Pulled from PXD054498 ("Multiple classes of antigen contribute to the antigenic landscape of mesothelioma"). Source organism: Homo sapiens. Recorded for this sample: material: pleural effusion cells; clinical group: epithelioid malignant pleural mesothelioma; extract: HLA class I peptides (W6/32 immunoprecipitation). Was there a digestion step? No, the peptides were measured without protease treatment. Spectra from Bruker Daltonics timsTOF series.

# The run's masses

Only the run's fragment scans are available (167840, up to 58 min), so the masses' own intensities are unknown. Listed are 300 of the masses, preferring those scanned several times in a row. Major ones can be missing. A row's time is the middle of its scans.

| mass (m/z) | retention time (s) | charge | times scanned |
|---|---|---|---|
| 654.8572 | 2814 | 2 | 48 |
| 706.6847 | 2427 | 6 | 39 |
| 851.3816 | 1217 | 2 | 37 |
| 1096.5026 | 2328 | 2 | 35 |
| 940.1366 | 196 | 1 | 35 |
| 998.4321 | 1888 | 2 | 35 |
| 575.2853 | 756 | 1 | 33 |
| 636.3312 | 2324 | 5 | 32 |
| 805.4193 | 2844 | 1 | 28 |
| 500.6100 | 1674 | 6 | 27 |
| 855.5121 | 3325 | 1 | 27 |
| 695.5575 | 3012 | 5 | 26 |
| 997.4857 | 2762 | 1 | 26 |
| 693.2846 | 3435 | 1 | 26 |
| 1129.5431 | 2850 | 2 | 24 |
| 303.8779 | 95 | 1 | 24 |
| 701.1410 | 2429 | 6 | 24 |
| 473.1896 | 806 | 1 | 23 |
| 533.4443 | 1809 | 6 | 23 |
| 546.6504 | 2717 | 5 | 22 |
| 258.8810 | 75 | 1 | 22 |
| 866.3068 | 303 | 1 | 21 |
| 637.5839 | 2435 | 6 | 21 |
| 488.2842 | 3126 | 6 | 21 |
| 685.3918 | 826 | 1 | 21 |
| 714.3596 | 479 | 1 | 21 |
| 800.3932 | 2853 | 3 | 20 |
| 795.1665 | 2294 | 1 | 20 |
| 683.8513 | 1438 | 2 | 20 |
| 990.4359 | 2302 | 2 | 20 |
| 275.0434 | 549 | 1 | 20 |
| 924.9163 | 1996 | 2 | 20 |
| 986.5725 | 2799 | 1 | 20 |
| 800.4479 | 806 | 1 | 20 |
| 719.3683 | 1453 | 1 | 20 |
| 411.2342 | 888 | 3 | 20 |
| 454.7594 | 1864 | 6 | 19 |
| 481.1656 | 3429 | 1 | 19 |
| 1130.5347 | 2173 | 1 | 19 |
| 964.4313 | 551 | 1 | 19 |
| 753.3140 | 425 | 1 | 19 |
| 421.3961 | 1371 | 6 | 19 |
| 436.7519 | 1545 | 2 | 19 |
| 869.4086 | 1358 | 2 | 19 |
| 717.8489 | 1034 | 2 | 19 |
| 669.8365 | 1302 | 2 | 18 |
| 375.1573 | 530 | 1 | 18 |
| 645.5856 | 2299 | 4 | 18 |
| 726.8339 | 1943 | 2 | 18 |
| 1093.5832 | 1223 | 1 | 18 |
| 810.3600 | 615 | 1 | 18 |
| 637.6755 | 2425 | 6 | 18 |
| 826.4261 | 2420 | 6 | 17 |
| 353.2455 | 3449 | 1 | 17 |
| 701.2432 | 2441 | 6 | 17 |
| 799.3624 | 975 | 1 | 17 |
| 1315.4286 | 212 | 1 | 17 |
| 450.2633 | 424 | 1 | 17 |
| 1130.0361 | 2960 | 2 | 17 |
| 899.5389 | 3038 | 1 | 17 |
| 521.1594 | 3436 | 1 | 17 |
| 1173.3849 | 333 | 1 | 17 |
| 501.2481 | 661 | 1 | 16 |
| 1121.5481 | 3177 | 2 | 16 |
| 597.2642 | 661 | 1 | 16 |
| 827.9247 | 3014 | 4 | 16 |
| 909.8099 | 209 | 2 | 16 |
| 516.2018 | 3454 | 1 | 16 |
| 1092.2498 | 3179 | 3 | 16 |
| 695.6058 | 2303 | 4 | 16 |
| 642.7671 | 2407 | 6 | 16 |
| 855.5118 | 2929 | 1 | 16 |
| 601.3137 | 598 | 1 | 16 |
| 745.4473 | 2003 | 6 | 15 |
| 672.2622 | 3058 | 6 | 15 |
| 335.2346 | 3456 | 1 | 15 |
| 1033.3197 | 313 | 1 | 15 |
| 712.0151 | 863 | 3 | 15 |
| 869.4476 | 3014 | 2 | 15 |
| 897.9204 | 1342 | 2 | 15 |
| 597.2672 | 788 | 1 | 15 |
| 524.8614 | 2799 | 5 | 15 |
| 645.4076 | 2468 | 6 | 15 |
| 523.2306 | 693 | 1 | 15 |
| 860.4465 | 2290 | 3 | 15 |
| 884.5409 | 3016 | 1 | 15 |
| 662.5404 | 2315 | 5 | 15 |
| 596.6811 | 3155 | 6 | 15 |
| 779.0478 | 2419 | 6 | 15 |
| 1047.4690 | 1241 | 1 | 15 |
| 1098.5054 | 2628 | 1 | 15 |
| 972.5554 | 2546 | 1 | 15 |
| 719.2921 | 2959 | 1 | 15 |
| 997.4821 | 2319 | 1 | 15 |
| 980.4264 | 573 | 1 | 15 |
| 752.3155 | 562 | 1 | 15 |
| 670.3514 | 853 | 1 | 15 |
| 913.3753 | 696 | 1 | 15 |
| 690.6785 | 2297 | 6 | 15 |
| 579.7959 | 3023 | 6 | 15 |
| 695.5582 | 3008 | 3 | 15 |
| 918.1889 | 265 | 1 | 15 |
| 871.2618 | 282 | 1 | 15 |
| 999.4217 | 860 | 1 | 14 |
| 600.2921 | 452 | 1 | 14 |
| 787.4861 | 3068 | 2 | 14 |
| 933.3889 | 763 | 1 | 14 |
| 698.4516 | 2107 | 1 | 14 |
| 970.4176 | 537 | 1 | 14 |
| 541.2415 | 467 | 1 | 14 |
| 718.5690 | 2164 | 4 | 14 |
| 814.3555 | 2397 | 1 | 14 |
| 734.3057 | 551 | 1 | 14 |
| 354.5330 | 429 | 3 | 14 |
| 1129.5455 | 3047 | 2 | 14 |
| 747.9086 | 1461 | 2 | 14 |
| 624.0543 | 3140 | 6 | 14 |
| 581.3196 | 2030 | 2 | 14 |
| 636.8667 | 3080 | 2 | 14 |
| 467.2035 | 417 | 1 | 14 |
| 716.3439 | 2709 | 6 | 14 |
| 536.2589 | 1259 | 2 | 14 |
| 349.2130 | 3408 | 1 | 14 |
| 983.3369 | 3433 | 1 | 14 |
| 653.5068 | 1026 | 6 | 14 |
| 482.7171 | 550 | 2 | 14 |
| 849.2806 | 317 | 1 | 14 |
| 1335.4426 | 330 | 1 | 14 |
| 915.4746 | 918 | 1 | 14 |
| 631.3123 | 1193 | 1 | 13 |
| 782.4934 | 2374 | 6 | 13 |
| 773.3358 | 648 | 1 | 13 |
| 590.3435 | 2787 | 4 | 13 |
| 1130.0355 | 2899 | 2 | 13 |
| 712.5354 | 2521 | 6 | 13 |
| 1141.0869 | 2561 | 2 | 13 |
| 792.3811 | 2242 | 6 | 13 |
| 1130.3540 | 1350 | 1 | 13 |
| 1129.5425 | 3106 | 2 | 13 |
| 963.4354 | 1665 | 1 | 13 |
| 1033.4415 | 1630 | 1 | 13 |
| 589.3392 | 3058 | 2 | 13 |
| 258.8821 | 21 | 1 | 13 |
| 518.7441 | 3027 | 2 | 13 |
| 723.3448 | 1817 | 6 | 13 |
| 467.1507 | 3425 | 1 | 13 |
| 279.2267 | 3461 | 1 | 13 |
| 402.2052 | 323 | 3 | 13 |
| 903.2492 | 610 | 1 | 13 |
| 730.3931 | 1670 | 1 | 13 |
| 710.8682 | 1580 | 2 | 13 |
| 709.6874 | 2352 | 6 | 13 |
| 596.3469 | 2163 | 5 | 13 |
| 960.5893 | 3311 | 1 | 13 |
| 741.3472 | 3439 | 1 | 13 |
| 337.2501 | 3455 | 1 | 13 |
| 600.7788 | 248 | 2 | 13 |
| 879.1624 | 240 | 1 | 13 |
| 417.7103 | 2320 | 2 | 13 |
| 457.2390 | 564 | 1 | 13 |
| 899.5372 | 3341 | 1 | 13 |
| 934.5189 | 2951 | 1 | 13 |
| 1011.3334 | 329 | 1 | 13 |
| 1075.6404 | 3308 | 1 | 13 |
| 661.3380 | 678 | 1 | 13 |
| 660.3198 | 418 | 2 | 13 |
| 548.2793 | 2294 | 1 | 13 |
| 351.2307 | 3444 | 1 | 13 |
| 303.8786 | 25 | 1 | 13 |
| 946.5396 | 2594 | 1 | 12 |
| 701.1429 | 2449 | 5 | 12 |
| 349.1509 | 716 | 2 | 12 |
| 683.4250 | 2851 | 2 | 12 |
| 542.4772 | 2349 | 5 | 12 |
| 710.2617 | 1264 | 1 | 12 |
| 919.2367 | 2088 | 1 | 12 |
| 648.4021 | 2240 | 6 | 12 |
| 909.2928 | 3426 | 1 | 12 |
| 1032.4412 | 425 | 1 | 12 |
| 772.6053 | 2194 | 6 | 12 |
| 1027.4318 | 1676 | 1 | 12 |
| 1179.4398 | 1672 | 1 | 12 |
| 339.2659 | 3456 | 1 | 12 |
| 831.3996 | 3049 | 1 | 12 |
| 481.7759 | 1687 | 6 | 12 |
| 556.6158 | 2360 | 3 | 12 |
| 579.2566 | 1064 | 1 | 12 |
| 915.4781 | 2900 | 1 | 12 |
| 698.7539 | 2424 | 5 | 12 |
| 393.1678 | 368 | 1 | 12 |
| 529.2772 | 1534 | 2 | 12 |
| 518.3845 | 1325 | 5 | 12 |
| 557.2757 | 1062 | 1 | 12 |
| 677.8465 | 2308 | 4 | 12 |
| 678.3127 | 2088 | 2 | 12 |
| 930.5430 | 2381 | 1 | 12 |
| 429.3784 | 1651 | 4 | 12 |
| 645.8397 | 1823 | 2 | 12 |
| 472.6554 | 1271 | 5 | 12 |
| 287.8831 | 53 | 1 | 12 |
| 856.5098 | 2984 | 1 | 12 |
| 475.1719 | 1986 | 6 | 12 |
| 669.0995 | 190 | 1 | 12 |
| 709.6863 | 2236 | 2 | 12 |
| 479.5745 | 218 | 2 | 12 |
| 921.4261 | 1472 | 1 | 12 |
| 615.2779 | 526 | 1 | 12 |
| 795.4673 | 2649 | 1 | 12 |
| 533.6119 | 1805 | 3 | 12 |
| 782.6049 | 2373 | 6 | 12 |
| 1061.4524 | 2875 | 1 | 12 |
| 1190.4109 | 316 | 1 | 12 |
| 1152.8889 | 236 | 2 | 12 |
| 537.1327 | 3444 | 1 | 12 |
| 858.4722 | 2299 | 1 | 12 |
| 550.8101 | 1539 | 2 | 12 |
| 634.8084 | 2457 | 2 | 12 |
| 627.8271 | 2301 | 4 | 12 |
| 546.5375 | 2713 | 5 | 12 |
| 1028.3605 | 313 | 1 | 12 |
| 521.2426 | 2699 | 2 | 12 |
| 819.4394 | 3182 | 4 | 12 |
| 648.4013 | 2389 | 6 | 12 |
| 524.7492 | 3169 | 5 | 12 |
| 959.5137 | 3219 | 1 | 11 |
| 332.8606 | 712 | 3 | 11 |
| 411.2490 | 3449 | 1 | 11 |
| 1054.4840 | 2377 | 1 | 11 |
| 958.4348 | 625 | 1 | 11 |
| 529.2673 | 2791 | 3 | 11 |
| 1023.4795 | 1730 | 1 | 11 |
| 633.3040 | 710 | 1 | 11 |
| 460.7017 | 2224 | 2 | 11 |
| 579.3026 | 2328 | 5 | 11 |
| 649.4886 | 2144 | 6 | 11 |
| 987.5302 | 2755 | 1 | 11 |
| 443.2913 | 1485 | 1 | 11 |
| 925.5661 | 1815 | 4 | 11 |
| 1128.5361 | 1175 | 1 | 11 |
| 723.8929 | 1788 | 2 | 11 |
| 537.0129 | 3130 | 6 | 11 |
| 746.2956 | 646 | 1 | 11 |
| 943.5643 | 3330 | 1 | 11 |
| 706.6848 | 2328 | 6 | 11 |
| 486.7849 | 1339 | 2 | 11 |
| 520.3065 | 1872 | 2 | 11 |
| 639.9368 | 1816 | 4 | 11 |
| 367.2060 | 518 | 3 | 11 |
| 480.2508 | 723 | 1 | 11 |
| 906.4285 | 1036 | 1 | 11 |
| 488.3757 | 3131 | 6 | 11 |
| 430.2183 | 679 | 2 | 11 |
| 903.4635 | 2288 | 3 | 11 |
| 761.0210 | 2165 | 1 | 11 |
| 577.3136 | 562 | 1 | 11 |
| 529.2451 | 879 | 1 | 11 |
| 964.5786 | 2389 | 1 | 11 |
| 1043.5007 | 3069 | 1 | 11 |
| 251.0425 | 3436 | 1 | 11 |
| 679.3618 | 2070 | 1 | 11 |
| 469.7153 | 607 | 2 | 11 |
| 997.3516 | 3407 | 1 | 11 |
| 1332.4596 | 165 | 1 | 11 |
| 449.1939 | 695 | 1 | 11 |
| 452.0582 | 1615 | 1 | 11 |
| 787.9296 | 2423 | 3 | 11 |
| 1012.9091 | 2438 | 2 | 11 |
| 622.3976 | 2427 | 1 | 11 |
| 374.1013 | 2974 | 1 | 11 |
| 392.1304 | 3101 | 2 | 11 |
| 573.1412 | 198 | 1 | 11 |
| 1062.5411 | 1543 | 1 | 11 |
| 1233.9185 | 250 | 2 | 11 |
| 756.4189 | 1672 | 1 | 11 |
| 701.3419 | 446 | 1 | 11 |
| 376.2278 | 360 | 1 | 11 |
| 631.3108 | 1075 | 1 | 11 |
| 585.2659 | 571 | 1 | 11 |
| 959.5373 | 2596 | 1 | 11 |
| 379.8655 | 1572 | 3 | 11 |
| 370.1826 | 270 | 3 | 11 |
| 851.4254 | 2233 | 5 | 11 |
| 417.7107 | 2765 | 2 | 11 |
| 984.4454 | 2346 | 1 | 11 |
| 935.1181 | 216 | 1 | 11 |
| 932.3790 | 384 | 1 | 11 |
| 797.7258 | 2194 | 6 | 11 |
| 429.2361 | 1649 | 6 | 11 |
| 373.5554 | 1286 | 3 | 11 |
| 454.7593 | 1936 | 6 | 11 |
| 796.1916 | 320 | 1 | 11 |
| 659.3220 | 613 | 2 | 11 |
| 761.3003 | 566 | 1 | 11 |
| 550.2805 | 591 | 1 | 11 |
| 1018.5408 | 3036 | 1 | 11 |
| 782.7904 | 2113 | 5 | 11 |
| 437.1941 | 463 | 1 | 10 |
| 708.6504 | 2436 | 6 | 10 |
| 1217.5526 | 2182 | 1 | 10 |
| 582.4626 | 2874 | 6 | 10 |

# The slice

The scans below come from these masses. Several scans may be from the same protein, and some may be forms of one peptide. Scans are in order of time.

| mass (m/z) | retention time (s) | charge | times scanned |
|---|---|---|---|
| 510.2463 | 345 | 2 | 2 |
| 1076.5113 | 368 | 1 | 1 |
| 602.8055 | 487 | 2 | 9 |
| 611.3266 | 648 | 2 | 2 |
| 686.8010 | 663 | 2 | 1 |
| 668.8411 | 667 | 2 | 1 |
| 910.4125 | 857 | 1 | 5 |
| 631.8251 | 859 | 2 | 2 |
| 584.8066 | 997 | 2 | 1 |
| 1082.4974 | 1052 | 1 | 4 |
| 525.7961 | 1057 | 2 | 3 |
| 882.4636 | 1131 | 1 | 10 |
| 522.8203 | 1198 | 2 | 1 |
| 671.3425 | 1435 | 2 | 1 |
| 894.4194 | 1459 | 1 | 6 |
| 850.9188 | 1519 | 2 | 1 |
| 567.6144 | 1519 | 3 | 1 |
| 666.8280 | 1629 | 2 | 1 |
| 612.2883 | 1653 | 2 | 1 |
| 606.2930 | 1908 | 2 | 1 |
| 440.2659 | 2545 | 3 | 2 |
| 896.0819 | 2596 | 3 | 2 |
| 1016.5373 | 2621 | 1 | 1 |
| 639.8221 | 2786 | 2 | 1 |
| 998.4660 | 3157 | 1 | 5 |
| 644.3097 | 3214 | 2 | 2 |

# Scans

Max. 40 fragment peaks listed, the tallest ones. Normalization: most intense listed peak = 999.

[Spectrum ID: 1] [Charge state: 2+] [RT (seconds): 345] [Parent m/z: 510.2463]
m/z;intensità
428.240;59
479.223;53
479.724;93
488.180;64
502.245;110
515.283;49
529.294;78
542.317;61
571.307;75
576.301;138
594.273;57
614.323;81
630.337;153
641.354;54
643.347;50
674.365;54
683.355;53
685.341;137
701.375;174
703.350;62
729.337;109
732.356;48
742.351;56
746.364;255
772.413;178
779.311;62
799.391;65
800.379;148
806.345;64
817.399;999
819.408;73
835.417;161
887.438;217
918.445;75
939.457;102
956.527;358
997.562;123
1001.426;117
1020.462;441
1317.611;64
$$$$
Proposed peptides:
1) TTADKIAADN (prob. 99%)
From: Immunoglobulin G-binding protein A (spa, P38507, Staphylococcus aureus), a common contaminant
Identified fragments: y7+ 746.364, y8+ 817.399, y9+ 918.445, b6+ 630.337, b7+ 701.375, b8+ 772.413, b9+ 887.438, y7-NH3+ 729.337, y8-H2O+ 799.391, y8-NH3+ 800.379, int ADKI 428.240

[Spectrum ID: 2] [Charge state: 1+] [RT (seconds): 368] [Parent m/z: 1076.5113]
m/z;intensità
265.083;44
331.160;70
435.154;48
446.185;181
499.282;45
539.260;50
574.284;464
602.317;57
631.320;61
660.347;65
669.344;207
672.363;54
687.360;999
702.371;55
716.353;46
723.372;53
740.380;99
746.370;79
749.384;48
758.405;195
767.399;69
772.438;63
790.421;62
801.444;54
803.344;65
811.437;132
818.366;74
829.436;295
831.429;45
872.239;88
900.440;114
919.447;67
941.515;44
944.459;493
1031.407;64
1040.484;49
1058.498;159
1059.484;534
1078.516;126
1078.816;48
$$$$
Against scan 1, this peptide measures about 57.03 Da heavier. Recurring here: that scan's y7+. Moved by the same mass: that scan's b6+ to 687.360 (b7+ here), b7+ to 758.405 (b8+ here), b8+ to 829.436 (b9+ here), b9+ to 944.459 (b10+ here).
Proposed peptides:
1) GTTADKIAADN (prob. 99%)
From: Immunoglobulin G-binding protein A (spa, P38507, Staphylococcus aureus), a common contaminant
Identified fragments: y7+ 746.370, b4+ 331.160, b5+ 446.185, b6+ 574.284, b7+ 687.360, b8+ 758.405, b9+ 829.436, b10+ 944.459, y9-H2O+ 900.440, b7-H2O+ 669.344, b8-H2O+ 740.380, b9-H2O+ 811.437, a9+ 801.444, precursor-H2O+ 1058.498, precursor-NH3+ 1059.484

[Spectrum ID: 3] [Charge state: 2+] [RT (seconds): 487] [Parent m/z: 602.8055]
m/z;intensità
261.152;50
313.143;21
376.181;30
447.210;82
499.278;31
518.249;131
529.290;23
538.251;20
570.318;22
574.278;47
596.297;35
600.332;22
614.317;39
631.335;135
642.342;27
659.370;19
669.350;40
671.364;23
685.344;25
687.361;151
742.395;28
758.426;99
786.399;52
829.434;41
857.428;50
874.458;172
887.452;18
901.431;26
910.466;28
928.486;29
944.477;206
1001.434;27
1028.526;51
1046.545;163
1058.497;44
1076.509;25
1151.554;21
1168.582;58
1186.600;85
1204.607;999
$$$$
Relative to scan 2, the neutral mass is about 128.09 Da heavier. The peaks in common include that scan's b6+, b7+, b9+ and b10+. Shifted by that mass: scan 2's y7+ to 874.458 (y8+ here).
Proposed peptides:
1) GTTADKIAADNK (prob. 99%)
From: Immunoglobulin G-binding protein A (spa, P38507, Staphylococcus aureus), a common contaminant
Identified fragments: y2+ 261.152, y3+ 376.181, y4+ 447.210, y5+ 518.249, y6+ 631.335, y8+ 874.458, y10+ 1046.545, b6+ 574.278, b7+ 687.361, b9+ 829.434, b10+ 944.477, b11+ 1058.497, y6-NH3+ 614.317, y7-NH3+ 742.395, y8-NH3+ 857.428, y9-NH3+ 928.486, y10-H2O+ 1028.526, b4-H2O+ 313.143, b7-H2O+ 669.350, a7+ 659.370, precursor+ 1204.607

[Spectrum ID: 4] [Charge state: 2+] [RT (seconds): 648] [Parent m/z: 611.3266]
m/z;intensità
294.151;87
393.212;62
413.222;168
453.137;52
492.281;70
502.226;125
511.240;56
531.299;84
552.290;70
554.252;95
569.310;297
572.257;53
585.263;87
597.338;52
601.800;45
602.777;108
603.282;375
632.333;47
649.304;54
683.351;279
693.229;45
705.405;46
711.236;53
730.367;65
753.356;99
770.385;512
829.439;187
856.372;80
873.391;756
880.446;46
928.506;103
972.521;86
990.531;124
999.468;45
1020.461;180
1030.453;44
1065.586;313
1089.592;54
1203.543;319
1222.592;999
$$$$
Proposed peptides:
1) GVHVVKPGDTVN (prob. 95%)
From: Immunoglobulin G-binding protein A (spa, P38507, Staphylococcus aureus), a common contaminant
Identified fragments: y7+ 730.367, y8+ 829.439, y9+ 928.506, y10+ 1065.586, b3+ 294.151, b4+ 393.212, b5+ 492.281, b10+ 990.531, b11+ 1089.592, y6-NH3+ 585.263, b10-H2O+ 972.521
Further peaks fit a co-eluting peptide: DSFCSNGVTHR (2+, m/z 611.76): y3+ 413.222, b4+ 453.137, y5+ 569.310, y6+ 683.351, b7+ 711.236, y7+ 770.385, y8+ 873.391, y9+ 1020.461

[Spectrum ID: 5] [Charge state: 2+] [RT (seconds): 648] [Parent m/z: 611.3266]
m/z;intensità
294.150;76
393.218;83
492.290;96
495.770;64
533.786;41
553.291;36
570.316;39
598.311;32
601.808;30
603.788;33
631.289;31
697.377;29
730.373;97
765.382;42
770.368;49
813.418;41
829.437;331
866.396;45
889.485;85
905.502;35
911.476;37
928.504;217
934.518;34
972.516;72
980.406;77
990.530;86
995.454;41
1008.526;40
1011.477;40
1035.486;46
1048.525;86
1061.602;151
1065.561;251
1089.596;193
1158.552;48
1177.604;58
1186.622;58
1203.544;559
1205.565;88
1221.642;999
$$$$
Same precursor as scan 4 and at about the same time. The peaks in common include that scan's b3+, b4+, b5+, b10+, b11+, y7+, y8+ and y9+.
Proposed peptides:
1) GVHVVKPGDTVN (prob. 98%)
From: Immunoglobulin G-binding protein A (spa, P38507, Staphylococcus aureus), a common contaminant
Identified fragments: y7+ 730.373, y8+ 829.437, y9+ 928.504, y10+ 1065.561, b3+ 294.150, b4+ 393.218, b5+ 492.290, b9+ 889.485, b10+ 990.530, b10++ 495.770, b11+ 1089.596, y9-NH3+ 911.476, y10-NH3+ 1048.525, b10-H2O+ 972.516, a11+ 1061.602, precursor+ 1221.642

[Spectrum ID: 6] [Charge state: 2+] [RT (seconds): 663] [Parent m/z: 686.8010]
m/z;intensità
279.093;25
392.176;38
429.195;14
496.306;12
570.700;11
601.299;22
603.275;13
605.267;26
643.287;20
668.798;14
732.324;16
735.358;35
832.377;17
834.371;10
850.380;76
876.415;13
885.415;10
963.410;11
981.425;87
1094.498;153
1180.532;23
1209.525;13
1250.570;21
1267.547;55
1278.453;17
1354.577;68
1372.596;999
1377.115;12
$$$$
Proposed peptides:
1) YDLMDNKDKGSS (prob. 99%)
From: Extended synaptotagmin-1 (ESYT1, Q9BSJ8)
Identified fragments: y7+ 735.358, y8+ 850.380, y9+ 981.425, y10+ 1094.498, y11+ 1209.525, y11++ 605.267, b2+ 279.093, b3+ 392.176, b10+ 1180.532, b11+ 1267.547, y8-H2O+ 832.377, y9-H2O+ 963.410, precursor+ 1372.596

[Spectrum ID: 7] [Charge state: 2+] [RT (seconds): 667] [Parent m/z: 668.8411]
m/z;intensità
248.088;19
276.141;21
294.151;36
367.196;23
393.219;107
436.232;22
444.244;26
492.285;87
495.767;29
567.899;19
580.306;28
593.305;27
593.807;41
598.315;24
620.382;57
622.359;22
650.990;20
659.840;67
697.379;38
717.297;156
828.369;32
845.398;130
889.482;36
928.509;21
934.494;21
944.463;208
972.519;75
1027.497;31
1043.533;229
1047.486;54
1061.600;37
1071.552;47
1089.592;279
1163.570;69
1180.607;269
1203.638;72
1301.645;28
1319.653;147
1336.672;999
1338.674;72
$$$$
Relative to scan 4, the neutral mass is about 115.03 Da heavier. Recurring here: scan 4's b3+, b4+, b5+ and b11+. Moved by the same mass: that scan's y7+ to 845.398 (y8+ here), y8+ to 944.463 (y9+ here), y9+ to 1043.533 (y10+ here), y10+ to 1180.607 (y11+ here).
Proposed peptides:
1) GVHVVKPGDTVND (prob. 99%)
From: Immunoglobulin G-binding protein A (spa, P38507, Staphylococcus aureus), a common contaminant
Identified fragments: y2+ 248.088, y7+ 717.297, y8+ 845.398, y9+ 944.463, y10+ 1043.533, y11+ 1180.607, b3+ 294.151, b4+ 393.219, b5+ 492.285, b6+ 620.382, b9+ 889.482, b10++ 495.767, b11+ 1089.592, b12+ 1203.638, y8-NH3+ 828.369, y11-NH3+ 1163.570, b3-H2O+ 276.141, b9-H2O++ 436.232, b10-H2O+ 972.519, b12-H2O++ 593.305, b12-NH3++ 593.807, a11+ 1061.600, precursor-H2O++ 659.840, precursor+ 1336.672

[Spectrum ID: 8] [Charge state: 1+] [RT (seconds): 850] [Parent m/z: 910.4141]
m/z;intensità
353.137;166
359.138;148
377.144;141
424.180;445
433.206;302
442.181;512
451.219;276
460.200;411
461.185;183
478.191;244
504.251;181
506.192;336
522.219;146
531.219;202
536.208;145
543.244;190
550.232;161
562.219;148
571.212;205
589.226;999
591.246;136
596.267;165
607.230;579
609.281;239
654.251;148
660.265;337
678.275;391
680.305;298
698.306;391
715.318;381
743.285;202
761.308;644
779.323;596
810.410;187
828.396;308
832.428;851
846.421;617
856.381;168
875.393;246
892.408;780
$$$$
Proposed peptides:
1) ETASAM[Oxidation]ATL (prob. 99%)
From: Lysine-specific demethylase 5B (KDM5B, Q9UGL1)
Identified fragments: y4+ 451.219, y6+ 609.281, y7+ 680.305, b5+ 460.200, b6+ 607.230, b7+ 678.275, b8+ 779.323, y4-H2O+ 433.206, y5-H2O+ 504.251, b5-H2O+ 442.181, b6-CH4SO+ 543.244, b6-H2O+ 589.226, b7-H2O+ 660.265, b8-CH4SO+ 715.318, b8-H2O+ 761.308, precursor-CH4SO+ 846.421, precursor-H2O+ 892.408, int ASAM[Oxidation] 377.144

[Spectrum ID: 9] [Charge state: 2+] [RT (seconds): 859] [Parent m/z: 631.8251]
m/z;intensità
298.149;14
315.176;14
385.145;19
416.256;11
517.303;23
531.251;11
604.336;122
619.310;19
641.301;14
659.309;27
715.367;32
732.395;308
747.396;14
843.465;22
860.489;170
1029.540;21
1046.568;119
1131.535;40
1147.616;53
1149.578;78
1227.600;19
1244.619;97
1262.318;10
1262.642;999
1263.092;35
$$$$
Proposed peptides:
1) DTWKQSTQRL (prob. 99%)
From: Insulin-like growth factor 2 (IGF2, P01344)
Identified fragments: y3+ 416.256, y4+ 517.303, y5+ 604.336, y6+ 732.395, y7+ 860.489, y8+ 1046.568, y9+ 1147.616, b4+ 531.251, b5+ 659.309, b9+ 1131.535, y6-NH3+ 715.367, y7-NH3+ 843.465, y8-NH3+ 1029.540, b3-H2O+ 385.145, b5-H2O+ 641.301, precursor+ 1262.642, int WK 315.176

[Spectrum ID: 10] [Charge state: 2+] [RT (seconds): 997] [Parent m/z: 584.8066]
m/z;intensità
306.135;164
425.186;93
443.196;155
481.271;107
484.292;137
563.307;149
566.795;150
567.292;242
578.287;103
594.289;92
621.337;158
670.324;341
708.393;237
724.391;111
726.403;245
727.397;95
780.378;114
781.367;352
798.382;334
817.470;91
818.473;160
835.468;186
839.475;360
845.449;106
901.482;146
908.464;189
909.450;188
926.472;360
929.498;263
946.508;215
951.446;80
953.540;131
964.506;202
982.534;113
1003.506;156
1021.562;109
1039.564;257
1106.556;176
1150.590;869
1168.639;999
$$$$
Proposed peptides:
1) EIKQNLHTW (prob. 99%)
From: Proline and serine-rich protein 3 (PROSER3, Q2NL68)
Identified fragments: y2+ 306.135, y3+ 443.196, y5+ 670.324, y6+ 798.382, y7+ 926.472, y8+ 1039.564, b6+ 726.403, b8+ 964.506, y3-H2O+ 425.186, y6-H2O+ 780.378, y6-NH3+ 781.367, y7-H2O+ 908.464, y7-NH3+ 909.450, y8-H2O+ 1021.562, b4-H2O+ 481.271, b6-H2O+ 708.393, b7-H2O+ 845.449, b8-H2O+ 946.508, b6+ M+1 727.397

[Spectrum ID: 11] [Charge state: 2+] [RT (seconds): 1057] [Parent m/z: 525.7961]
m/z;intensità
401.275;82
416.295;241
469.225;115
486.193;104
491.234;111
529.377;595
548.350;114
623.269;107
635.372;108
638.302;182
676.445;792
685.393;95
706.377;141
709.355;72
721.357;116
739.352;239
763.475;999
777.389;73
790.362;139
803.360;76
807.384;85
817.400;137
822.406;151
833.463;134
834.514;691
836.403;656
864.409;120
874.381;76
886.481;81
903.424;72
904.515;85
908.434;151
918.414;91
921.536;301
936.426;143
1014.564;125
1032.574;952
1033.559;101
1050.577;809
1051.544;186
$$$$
Proposed peptides:
1) ESASFLIRK (prob. 99%)
From: Extended synaptotagmin-1 (ESYT1, Q9BSJ8)
Identified fragments: y3+ 416.295, y4+ 529.377, y5+ 676.445, y6+ 763.475, y7+ 834.514, y8+ 921.536, precursor+ 1050.577

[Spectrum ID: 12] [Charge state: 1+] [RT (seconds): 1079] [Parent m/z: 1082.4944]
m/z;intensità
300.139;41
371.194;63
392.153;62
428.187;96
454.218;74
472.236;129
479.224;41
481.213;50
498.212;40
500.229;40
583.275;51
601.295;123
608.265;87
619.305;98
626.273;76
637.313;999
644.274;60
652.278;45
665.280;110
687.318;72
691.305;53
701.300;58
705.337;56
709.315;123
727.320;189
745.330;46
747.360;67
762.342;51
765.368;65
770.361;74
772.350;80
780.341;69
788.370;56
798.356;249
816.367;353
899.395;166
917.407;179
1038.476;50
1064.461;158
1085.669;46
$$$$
Proposed peptides:
1) ETSQPTTATF (prob. 99%)
From: Zinc finger and BTB domain-containing protein 8A (ZBTB8A, Q96BR9)
Identified fragments: y6+ 637.313, y7+ 765.368, b6+ 644.274, b7+ 745.330, b8+ 816.367, b9+ 917.407, y6-H2O+ 619.305, y7-H2O+ 747.360, b6-H2O+ 626.273, b7-H2O+ 727.320, b8-H2O+ 798.356, b9-H2O+ 899.395, a8+ 788.370, precursor-H2O+ 1064.461, int PTTA 371.194, int PTTAT 472.236

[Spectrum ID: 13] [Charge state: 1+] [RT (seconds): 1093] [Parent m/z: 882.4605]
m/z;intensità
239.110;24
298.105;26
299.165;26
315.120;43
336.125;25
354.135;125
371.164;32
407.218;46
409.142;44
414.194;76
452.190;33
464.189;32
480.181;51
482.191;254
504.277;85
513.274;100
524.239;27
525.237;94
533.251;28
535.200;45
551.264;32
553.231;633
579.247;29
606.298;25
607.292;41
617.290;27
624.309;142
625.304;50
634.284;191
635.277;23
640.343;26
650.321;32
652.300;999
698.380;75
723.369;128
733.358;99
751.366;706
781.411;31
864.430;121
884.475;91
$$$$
Proposed peptides:
1) THDQAVVL (prob. 99%)
From: Ubiquitin carboxyl-terminal hydrolase 9X (USP9X, Q93008) (or a close relative)
Identified fragments: y7+ 781.411, b2+ 239.110, b3+ 354.135, b4+ 482.191, b5+ 553.231, b6+ 652.300, b7+ 751.366, b4-H2O+ 464.189, b6-H2O+ 634.284, b6-NH3+ 635.277, b7-H2O+ 733.358, a5+ 525.237, a6+ 624.309, a7+ 723.369, precursor-H2O+ 864.430, int QAV 299.165, int DQAV 414.194, int HDQA 452.190, a6+ M+1 625.304

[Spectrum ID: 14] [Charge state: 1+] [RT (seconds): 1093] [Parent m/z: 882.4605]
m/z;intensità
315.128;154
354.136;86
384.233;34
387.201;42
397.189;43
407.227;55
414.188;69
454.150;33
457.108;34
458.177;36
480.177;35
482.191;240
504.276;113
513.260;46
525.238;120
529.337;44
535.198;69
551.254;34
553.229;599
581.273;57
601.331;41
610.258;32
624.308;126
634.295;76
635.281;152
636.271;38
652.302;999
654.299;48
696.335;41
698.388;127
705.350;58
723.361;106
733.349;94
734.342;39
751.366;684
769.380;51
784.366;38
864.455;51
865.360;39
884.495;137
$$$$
The same precursor as scan 13 and at about the same time. Recurring here: that scan's b3+, b4+, b5+, b6+ and b7+.
Proposed peptides:
1) THDQAVVL (prob. 99%)
From: Ubiquitin carboxyl-terminal hydrolase 9X (USP9X, Q93008) (or a close relative)
Identified fragments: y5+ 529.337, b3+ 354.136, b4+ 482.191, b5+ 553.229, b6+ 652.302, b7+ 751.366, b6-H2O+ 634.295, b6-NH3+ 635.281, b7-H2O+ 733.349, b7-NH3+ 734.342, a5+ 525.238, a6+ 624.308, a7+ 723.361, precursor-H2O+ 864.455, int DQA 315.128, int DQAV 414.188

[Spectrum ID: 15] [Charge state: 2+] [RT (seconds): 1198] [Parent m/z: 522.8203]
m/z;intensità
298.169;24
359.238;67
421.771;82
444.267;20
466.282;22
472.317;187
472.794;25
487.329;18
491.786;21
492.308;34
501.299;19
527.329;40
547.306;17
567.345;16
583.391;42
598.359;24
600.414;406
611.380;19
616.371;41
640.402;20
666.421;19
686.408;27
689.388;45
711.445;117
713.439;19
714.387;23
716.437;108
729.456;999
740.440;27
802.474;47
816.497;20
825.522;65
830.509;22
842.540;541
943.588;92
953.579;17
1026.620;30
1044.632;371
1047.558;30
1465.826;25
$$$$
Proposed peptides:
1) TTIEKLRAI (prob. 99%)
From: Ubiquitin carboxyl-terminal hydrolase 9X (USP9X, Q93008)
Identified fragments: y3+ 359.238, y4+ 472.317, y5+ 600.414, y6+ 729.456, y7+ 842.540, y8+ 943.588, b6+ 686.408, y5-NH3+ 583.391, y6-H2O+ 711.445, y7-NH3+ 825.522, b3-H2O+ 298.169, precursor+ 1044.632, int EKLR 527.329

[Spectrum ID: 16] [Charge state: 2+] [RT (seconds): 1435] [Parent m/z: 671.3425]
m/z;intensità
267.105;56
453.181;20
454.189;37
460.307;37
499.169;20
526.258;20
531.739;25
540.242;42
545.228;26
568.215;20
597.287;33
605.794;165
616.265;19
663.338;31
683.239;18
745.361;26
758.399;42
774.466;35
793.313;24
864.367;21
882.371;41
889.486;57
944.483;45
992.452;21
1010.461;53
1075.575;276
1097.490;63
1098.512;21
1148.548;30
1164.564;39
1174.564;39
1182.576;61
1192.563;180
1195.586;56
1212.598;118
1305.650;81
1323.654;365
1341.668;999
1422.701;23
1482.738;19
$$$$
Proposed peptides:
1) EHWDDKAKSLL (prob. 99%)
From: Lysine-specific demethylase 5B (KDM5B, Q9UGL1)
Identified fragments: y4+ 460.307, y7+ 774.466, y8+ 889.486, y9+ 1075.575, y10+ 1212.598, b2+ 267.105, b3+ 453.181, b4+ 568.215, b5+ 683.239, b7+ 882.371, b8+ 1010.461, b9+ 1097.490, b10++ 605.794, y10-NH3+ 1195.586, b6-H2O+ 793.313, b7-H2O+ 864.367, b8-H2O+ 992.452, b9-H2O++ 540.242, b10-H2O+ 1192.563, b10-NH3++ 597.287, precursor+ 1341.668, int WDDK 545.228

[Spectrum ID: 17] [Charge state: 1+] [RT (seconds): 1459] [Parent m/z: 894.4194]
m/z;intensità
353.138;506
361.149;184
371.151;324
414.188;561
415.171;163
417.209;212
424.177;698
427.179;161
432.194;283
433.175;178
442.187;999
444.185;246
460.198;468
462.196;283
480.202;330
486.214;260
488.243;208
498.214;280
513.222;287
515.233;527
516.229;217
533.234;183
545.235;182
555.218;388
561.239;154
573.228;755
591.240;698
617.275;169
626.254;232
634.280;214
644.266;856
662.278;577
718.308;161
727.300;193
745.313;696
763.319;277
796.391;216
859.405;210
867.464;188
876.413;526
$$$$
Relative to scan 8, the neutral mass is about 15.99 Da lighter. Shared peaks include that scan's b5+. Shifted by that mass: scan 8's b6+ to 591.240, b7+ to 662.278, b8+ to 763.319.
Proposed peptides:
1) ETASAMATL (prob. 99%)
From: Lysine-specific demethylase 5B (KDM5B, Q9UGL1)
Identified fragments: b5+ 460.198, b6+ 591.240, b7+ 662.278, b8+ 763.319, y4-H2O+ 417.209, y5-H2O+ 488.243, b4-H2O+ 371.151, b5-H2O+ 442.187, b6-H2O+ 573.228, b7-H2O+ 644.266, b8-H2O+ 745.313, a7+ 634.280, precursor-H2O+ 876.413, int ASAM 361.149

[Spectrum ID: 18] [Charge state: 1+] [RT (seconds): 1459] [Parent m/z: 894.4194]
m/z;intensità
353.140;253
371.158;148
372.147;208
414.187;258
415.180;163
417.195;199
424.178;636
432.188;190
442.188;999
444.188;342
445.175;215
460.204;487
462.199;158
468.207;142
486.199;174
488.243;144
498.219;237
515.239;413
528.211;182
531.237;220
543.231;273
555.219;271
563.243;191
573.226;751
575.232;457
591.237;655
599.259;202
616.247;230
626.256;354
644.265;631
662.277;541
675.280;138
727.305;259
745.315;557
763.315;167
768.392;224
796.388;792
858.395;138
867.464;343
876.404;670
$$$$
Same precursor as scan 17 and at about the same time. Shared peaks include that scan's b5+, b6+, b7+ and b8+.
Proposed peptides:
1) ETASAMATL (prob. 99%)
From: Lysine-specific demethylase 5B (KDM5B, Q9UGL1)
Identified fragments: b5+ 460.204, b6+ 591.237, b7+ 662.277, b8+ 763.315, y5-H2O+ 488.243, b4-H2O+ 371.158, b5-H2O+ 442.188, b6-H2O+ 573.226, b7-H2O+ 644.265, b8-H2O+ 745.315, a6+ 563.243, precursor-H2O+ 876.404

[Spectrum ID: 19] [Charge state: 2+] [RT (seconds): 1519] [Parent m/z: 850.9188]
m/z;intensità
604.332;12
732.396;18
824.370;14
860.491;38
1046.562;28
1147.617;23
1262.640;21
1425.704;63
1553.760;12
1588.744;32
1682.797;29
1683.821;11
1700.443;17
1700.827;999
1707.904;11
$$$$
Relative to scan 9, this peptide measures about 438.19 Da heavier. Shared peaks include that scan's y5+, y6+, y7+, y8+ and y9+.
Proposed peptides:
1) FQYDTWKQSTQRL (prob. 99%)
From: Insulin-like growth factor 2 (IGF2, P01344)
Identified fragments: y5+ 604.332, y6+ 732.396, y7+ 860.491, y8+ 1046.562, y9+ 1147.617, y10+ 1262.640, y11+ 1425.704, y12+ 1553.760, precursor+ 1700.827

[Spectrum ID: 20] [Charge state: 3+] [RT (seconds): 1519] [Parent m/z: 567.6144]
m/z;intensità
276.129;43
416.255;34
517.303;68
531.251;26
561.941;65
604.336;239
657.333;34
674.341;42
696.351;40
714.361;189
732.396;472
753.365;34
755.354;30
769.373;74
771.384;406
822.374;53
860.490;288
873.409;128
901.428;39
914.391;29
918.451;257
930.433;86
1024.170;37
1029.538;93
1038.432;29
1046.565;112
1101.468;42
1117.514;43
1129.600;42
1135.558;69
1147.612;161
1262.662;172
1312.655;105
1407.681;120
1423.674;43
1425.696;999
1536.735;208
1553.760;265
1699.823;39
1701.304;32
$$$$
Same neutral mass as scan 19, in a different charge state and at about the same time. Shared peaks include that scan's y5+, y6+, y7+, y8+, y9+, y10+, y11+ and y12+.
Proposed peptides:
1) FQYDTWKQSTQRL (prob. 99%)
From: Insulin-like growth factor 2 (IGF2, P01344)
Identified fragments: y3+ 416.255, y4+ 517.303, y5+ 604.336, y6+ 732.396, y7+ 860.490, y8+ 1046.565, y9+ 1147.612, y10+ 1262.662, y11+ 1425.696, y12+ 1553.760, b2+ 276.129, y8-NH3+ 1029.538, y9-H2O+ 1129.600, y11-H2O+ 1407.681, y12-NH3+ 1536.735, precursor-NH3+++ 561.941, int DTWK 531.251
Further peaks fit a co-eluting peptide: DTFGPRAQGW (2+, m/z 567.77): y6+ 714.361, y7+ 771.384, b8+ 873.409, y8+ 918.451, b9+ 930.433

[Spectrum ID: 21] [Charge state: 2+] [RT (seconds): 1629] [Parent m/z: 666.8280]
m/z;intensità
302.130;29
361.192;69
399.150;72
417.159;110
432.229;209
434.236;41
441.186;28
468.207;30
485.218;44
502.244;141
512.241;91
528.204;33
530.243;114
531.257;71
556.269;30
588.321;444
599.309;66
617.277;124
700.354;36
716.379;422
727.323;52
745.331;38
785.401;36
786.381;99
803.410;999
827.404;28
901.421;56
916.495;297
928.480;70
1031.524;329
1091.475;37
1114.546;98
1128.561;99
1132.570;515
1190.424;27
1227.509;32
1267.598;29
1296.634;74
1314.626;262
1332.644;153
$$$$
Proposed peptides:
1) AETDLSQGVARW (prob. 99%)
From: Extended synaptotagmin-1 (ESYT1, Q9BSJ8)
Identified fragments: y2+ 361.192, y3+ 432.229, y5+ 588.321, y6+ 716.379, y7+ 803.410, y8+ 916.495, y9+ 1031.524, y10+ 1132.570, b3+ 302.130, b4+ 417.159, b5+ 530.243, b6+ 617.277, b7+ 745.331, b9+ 901.421, b11+ 1128.561, y7-H2O+ 785.401, y7-NH3+ 786.381, b4-H2O+ 399.150, b7-H2O+ 727.323, b11-NH3++ 556.269, a5+ 502.244, precursor+ 1332.644

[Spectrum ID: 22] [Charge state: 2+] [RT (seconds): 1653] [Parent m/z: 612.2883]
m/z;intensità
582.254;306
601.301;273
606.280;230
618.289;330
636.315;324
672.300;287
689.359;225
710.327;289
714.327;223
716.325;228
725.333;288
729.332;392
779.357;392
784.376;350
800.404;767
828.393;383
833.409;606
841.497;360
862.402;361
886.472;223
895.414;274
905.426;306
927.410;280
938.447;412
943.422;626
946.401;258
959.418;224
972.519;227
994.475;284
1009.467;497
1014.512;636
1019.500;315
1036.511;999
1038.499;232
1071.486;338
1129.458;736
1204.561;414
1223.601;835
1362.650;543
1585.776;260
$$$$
Proposed peptides:
1) DVTSKSFPDDL (prob. 60%)
2) AGGPIFNGPHAAD (prob. 20%)
More than one peptide fits the precursor and some of the fragments.
From: Zinc finger and BTB domain-containing protein 8A (ZBTB8A, Q96BR9), if the peptide is right
Identified fragments, taking the likeliest candidate: y5+ 606.280, y9+ 1009.467, b6+ 618.289, b8+ 862.402, b6-NH3+ 601.301, b9-H2O+ 959.418

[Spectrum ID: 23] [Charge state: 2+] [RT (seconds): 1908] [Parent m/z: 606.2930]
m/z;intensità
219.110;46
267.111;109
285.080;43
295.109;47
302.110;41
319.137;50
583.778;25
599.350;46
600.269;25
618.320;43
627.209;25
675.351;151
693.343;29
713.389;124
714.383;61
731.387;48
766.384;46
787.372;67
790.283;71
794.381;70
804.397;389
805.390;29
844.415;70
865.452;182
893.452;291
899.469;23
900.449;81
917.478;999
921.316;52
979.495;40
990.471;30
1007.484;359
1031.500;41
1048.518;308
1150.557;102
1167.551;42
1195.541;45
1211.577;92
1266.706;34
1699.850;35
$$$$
Proposed peptides:
1) YMIERTVNW (prob. 99%)
From: Lysine-specific demethylase 5B (KDM5B, Q9UGL1)
Identified fragments: y2+ 319.137, y5+ 675.351, y6+ 804.397, y7+ 917.478, y8+ 1048.518, b2+ 295.109, b5+ 693.343, b6+ 794.381, b7+ 893.452, b8+ 1007.484, y2-NH3+ 302.110, y6-NH3+ 787.372, y7-H2O+ 899.469, y7-NH3+ 900.449, y8-NH3+ 1031.500, b8-NH3+ 990.471, a2+ 267.111, a6+ 766.384, a7+ 865.452, a8+ 979.495, precursor+ 1211.577, y6+ M+1 805.390

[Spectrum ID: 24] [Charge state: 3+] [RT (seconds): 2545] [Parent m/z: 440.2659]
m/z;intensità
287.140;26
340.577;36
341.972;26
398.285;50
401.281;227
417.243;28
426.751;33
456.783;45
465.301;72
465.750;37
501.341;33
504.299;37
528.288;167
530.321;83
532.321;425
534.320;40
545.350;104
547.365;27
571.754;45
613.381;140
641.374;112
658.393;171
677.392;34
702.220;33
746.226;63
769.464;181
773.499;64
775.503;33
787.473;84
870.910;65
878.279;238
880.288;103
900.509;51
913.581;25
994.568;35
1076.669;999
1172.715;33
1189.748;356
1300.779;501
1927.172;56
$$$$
Proposed peptides:
1) EIFRLKMILR (prob. 99%)
From: Ubiquitin carboxyl-terminal hydrolase 9X (USP9X, Q93008) (or a close relative)
Identified fragments: y3+ 401.281, y4+ 532.321, y6+ 773.499, y7++ 465.301, y8+ 1076.669, y9+ 1189.748, b6+ 787.473, y7-NH3++ 456.783, y8-NH3++ 530.321, y9-NH3+ 1172.715, b4-H2O+ 528.288, b5-H2O+ 641.374, b6-H2O+ 769.464, b7-H2O+ 900.509, int RLK 398.285, int FRLK 545.350

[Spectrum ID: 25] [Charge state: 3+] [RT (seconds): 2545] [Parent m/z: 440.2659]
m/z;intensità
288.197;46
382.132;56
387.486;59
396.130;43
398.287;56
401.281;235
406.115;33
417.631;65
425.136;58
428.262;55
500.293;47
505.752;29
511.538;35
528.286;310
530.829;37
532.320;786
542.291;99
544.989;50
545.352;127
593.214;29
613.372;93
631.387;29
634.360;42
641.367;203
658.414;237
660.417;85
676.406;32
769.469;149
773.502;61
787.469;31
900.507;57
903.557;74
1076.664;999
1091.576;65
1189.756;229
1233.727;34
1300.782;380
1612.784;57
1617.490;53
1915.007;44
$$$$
Same precursor as scan 24 and at about the same time. Shared peaks include that scan's b6+, y3+, y4+, y6+, y8+ and y9+.
Proposed peptides:
1) EIFRLKMILR (prob. 99%)
From: Ubiquitin carboxyl-terminal hydrolase 9X (USP9X, Q93008) (or a close relative)
Identified fragments: y2+ 288.197, y3+ 401.281, y4+ 532.320, y5+ 660.417, y6+ 773.502, y8+ 1076.664, y9+ 1189.756, b6+ 787.469, b4-H2O+ 528.286, b5-H2O+ 641.367, b6-H2O+ 769.469, b7-H2O+ 900.507, int RLK 398.287, int FRLK 545.352

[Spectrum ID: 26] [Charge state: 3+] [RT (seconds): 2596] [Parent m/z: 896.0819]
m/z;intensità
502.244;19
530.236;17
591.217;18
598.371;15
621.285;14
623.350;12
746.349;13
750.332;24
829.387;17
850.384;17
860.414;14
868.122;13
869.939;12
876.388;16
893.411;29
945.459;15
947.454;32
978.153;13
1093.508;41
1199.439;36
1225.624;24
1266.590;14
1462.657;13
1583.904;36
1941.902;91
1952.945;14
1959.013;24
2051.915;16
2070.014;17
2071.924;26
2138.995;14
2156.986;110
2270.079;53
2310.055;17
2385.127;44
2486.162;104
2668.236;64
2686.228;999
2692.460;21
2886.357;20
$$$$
Relative to scan 21, the neutral mass is about 1353.58 Da heavier. Shared peaks include that scan's b5+. Moved by the same mass: scan 21's y5+ to 1941.902 (y17+ here), y7+ to 2156.986 (y19+ here), y8+ to 2270.079 (y20+ here), y9+ to 2385.127 (y21+ here), y10+ to 2486.162 (y22+ here).
Proposed peptides:
1) AETDLSQGVARWYDLMDNKDKGSS (prob. 90%)
From: Extended synaptotagmin-1 (ESYT1, Q9BSJ8)
Identified fragments: y8+ 850.384, y15++ 893.411, y17+ 1941.902, y19+ 2156.986, y20+ 2270.079, y21+ 2385.127, y22+ 2486.162, y22+++ 829.387, b5+ 530.236, y18-H2O+ 2051.915, y19-H2O+ 2138.995, a5+ 502.244, precursor+ 2686.228

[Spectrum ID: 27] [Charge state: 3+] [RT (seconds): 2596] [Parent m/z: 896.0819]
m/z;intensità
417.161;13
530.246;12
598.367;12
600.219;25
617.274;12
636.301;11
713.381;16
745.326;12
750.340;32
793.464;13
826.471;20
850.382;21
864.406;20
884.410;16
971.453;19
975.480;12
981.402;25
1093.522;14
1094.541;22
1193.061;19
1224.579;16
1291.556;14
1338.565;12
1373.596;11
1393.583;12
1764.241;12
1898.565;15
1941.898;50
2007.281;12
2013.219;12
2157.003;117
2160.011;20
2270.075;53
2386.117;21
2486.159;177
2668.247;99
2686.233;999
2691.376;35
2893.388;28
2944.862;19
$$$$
Same precursor as scan 26 and at about the same time. Recurring here: that scan's b5+, y8+, y17+, y19+, y20+ and y22+.
Proposed peptides:
1) AETDLSQGVARWYDLMDNKDKGSS (prob. 90%)
From: Extended synaptotagmin-1 (ESYT1, Q9BSJ8)
Identified fragments: y8+ 850.382, y9+ 981.402, y17+ 1941.898, y17++ 971.453, y19+ 2157.003, y20+ 2270.075, y21++ 1193.061, y22+ 2486.159, b4+ 417.161, b5+ 530.246, b6+ 617.274, b7+ 745.326, b9-NH3+ 884.410, precursor+ 2686.233

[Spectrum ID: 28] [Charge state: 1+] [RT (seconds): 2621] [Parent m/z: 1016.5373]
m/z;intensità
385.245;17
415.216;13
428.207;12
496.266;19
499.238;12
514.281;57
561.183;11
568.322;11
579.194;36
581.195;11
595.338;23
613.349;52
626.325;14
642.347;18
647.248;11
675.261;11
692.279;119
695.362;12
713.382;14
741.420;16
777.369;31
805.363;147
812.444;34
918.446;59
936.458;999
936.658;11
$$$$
Proposed peptides:
1) TLVAEVQAW (prob. 90%)
From: Lysine-specific demethylase 5B (KDM5B, Q9UGL1)
Identified fragments: b4+ 385.245, b5+ 514.281, b6+ 613.349, b7+ 741.420, b8+ 812.444, b5-H2O+ 496.266, b6-H2O+ 595.338

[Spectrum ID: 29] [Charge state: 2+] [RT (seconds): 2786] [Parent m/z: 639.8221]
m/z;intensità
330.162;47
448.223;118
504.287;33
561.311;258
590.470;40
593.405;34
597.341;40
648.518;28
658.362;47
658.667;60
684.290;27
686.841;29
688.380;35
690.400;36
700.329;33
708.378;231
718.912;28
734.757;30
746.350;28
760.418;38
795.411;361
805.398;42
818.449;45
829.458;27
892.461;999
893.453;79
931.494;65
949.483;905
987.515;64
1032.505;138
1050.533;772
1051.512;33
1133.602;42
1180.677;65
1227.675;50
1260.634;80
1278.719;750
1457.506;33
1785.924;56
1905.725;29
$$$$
Proposed peptides:
1) DITGPSFIRSW (prob. 99%)
From: Rho GTPase-activating protein 29 (ARHGAP29, Q52LW3)
Identified fragments: y3+ 448.223, y4+ 561.311, y5+ 708.378, y6+ 795.411, y7+ 892.461, y8+ 949.483, y9+ 1050.533, b3+ 330.162, b9+ 987.515, b7-H2O+ 700.329, int SFIR 504.287, int PSFIRS 688.380, y7+ M+1 893.453

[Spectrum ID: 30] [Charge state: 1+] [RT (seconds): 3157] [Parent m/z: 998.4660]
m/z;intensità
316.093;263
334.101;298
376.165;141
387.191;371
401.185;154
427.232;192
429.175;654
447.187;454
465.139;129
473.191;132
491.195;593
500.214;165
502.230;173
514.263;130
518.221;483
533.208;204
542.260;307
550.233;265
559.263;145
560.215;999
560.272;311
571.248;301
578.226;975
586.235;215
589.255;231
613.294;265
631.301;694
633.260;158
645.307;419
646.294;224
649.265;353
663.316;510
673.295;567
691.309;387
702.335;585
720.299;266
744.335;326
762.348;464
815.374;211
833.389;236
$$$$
Proposed peptides:
1) MIMDSIAAF (prob. 99%)
From: Extended synaptotagmin-1 (ESYT1, Q9BSJ8)
Identified fragments: b3+ 376.165, b4+ 491.195, b5+ 578.226, b6+ 691.309, b7+ 762.348, b8+ 833.389, b5-H2O+ 560.215, b6-H2O+ 673.295, b7-H2O+ 744.335, b8-H2O+ 815.374, a5+ 550.233, a6+ 663.316, int MDS-H2O 316.093, int MDS 334.101, int IMDS 447.187

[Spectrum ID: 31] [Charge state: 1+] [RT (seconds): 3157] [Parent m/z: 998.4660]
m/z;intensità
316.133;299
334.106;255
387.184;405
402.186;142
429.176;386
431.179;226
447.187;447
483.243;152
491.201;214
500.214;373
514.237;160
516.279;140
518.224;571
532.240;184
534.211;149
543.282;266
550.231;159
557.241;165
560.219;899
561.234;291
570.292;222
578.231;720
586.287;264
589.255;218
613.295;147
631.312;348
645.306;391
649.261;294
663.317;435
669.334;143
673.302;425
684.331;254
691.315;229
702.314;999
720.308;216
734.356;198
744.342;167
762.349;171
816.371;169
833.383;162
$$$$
The same precursor as scan 30 and at about the same time. Recurring here: scan 30's b4+, b5+, b6+, b7+ and b8+.
Proposed peptides:
1) MIMDSIAAF (prob. 99%)
From: Extended synaptotagmin-1 (ESYT1, Q9BSJ8)
Identified fragments: b4+ 491.201, b5+ 578.231, b6+ 691.315, b7+ 762.349, b8+ 833.383, b5-H2O+ 560.219, b6-H2O+ 673.302, b7-H2O+ 744.342, a5+ 550.231, a6+ 663.317, a7+ 734.356, int MDS 334.106, int DSIA 387.184, int IMDS 447.187

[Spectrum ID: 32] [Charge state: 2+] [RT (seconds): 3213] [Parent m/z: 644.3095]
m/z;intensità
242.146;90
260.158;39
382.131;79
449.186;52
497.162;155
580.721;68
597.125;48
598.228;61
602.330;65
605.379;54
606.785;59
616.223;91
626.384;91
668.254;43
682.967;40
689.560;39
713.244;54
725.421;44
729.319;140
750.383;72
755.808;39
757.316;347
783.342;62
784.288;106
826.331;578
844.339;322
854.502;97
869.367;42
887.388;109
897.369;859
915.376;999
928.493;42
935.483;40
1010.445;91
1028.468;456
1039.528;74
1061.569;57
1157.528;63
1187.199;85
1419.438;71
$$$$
Proposed peptides:
1) DHEDFLSAIQL (prob. 99%)
From: EEF1A lysine methyltransferase 4 (EEF1AKMT4, P0DPD7)
Identified fragments: y2+ 260.158, b3+ 382.131, b4+ 497.162, b6+ 757.316, b7+ 844.339, b8+ 915.376, b9+ 1028.468, y2-H2O+ 242.146, y6-H2O+ 626.384, b7-H2O+ 826.331, b8-H2O+ 897.369, b8-H2O++ 449.186, b9-H2O+ 1010.445, a6+ 729.319, a8+ 887.388

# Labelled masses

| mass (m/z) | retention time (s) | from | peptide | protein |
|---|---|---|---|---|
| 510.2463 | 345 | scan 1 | TTADKIAADN | spa of Staphylococcus aureus, a contaminant |
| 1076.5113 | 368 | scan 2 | GTTADKIAADN | spa of Staphylococcus aureus, a contaminant |
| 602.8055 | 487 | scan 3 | GTTADKIAADNK | spa of Staphylococcus aureus, a contaminant |
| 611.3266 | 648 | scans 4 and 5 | GVHVVKPGDTVN | spa of Staphylococcus aureus, a contaminant |
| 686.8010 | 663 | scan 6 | YDLMDNKDKGSS | ESYT1 |
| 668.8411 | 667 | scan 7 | GVHVVKPGDTVND | spa of Staphylococcus aureus, a contaminant |
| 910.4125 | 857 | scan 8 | ETASAM[Oxidation]ATL | KDM5B |
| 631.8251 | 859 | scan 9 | DTWKQSTQRL | IGF2 |
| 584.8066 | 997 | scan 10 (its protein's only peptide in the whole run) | EIKQNLHTW | PROSER3 (rests on one peptide) |
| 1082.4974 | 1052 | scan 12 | ETSQPTTATF | ZBTB8A |
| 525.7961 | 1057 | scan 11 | ESASFLIRK | ESYT1 |
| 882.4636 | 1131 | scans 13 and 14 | THDQAVVL | USP9X (or a close relative) |
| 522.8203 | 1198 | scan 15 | TTIEKLRAI | USP9X |
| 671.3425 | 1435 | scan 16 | EHWDDKAKSLL | KDM5B |
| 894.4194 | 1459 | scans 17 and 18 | ETASAMATL | KDM5B |
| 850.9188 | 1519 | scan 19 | FQYDTWKQSTQRL | IGF2 |
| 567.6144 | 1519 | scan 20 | FQYDTWKQSTQRL | IGF2 |
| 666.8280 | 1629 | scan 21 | AETDLSQGVARW | ESYT1 |
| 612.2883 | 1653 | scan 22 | DVTSKSFPDDL (uncertain) | ZBTB8A, if the peptide is right |
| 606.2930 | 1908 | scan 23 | YMIERTVNW | KDM5B |
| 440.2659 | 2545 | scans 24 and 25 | EIFRLKMILR | USP9X (or a close relative) |
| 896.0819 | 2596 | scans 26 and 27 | AETDLSQGVARWYDLMDNKDKGSS | ESYT1 |
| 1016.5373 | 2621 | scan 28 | TLVAEVQAW | KDM5B |
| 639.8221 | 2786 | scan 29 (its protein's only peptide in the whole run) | DITGPSFIRSW | ARHGAP29 (rests on one peptide) |
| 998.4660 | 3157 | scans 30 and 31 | MIMDSIAAF | ESYT1 |
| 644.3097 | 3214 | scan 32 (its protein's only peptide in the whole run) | DHEDFLSAIQL | EEF1AKMT4 (rests on one peptide) |

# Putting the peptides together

- Scans 1, 2, 3, 4, 5 and 7: 5 peptides of Immunoglobulin G-binding protein A (spa, P38507, Staphylococcus aureus), a common contaminant. These scans cover residues 413-425 and 431-442 of its 508 residues.
- Scans 6, 11, 21, 26, 27, 30 and 31: 5 peptides of Extended synaptotagmin-1 (ESYT1, Q9BSJ8). These scans cover residues 293-301, 847-855 and 1081-1104 of its 1104 residues.
- Scans 8, 16, 17, 18, 23 and 28: 4 peptides of Lysine-specific demethylase 5B (KDM5B, Q9UGL1). These scans cover residues 969-979, 1061-1069, 1137-1145 and 1254-1262 of its 1544 residues.
- Scans 9, 19 and 20: 2 peptides of Insulin-like growth factor 2 (IGF2, P01344). These scans cover residues 114-126 of its 180 residues.
- Scans 13, 14, 15, 24 and 25: 3 peptides of Ubiquitin carboxyl-terminal hydrolase 9X (USP9X, Q93008). These scans cover residues 332-341, 1052-1060 and 1191-1198 of its 2554 residues. 2 of the peptides could also come from a close relative.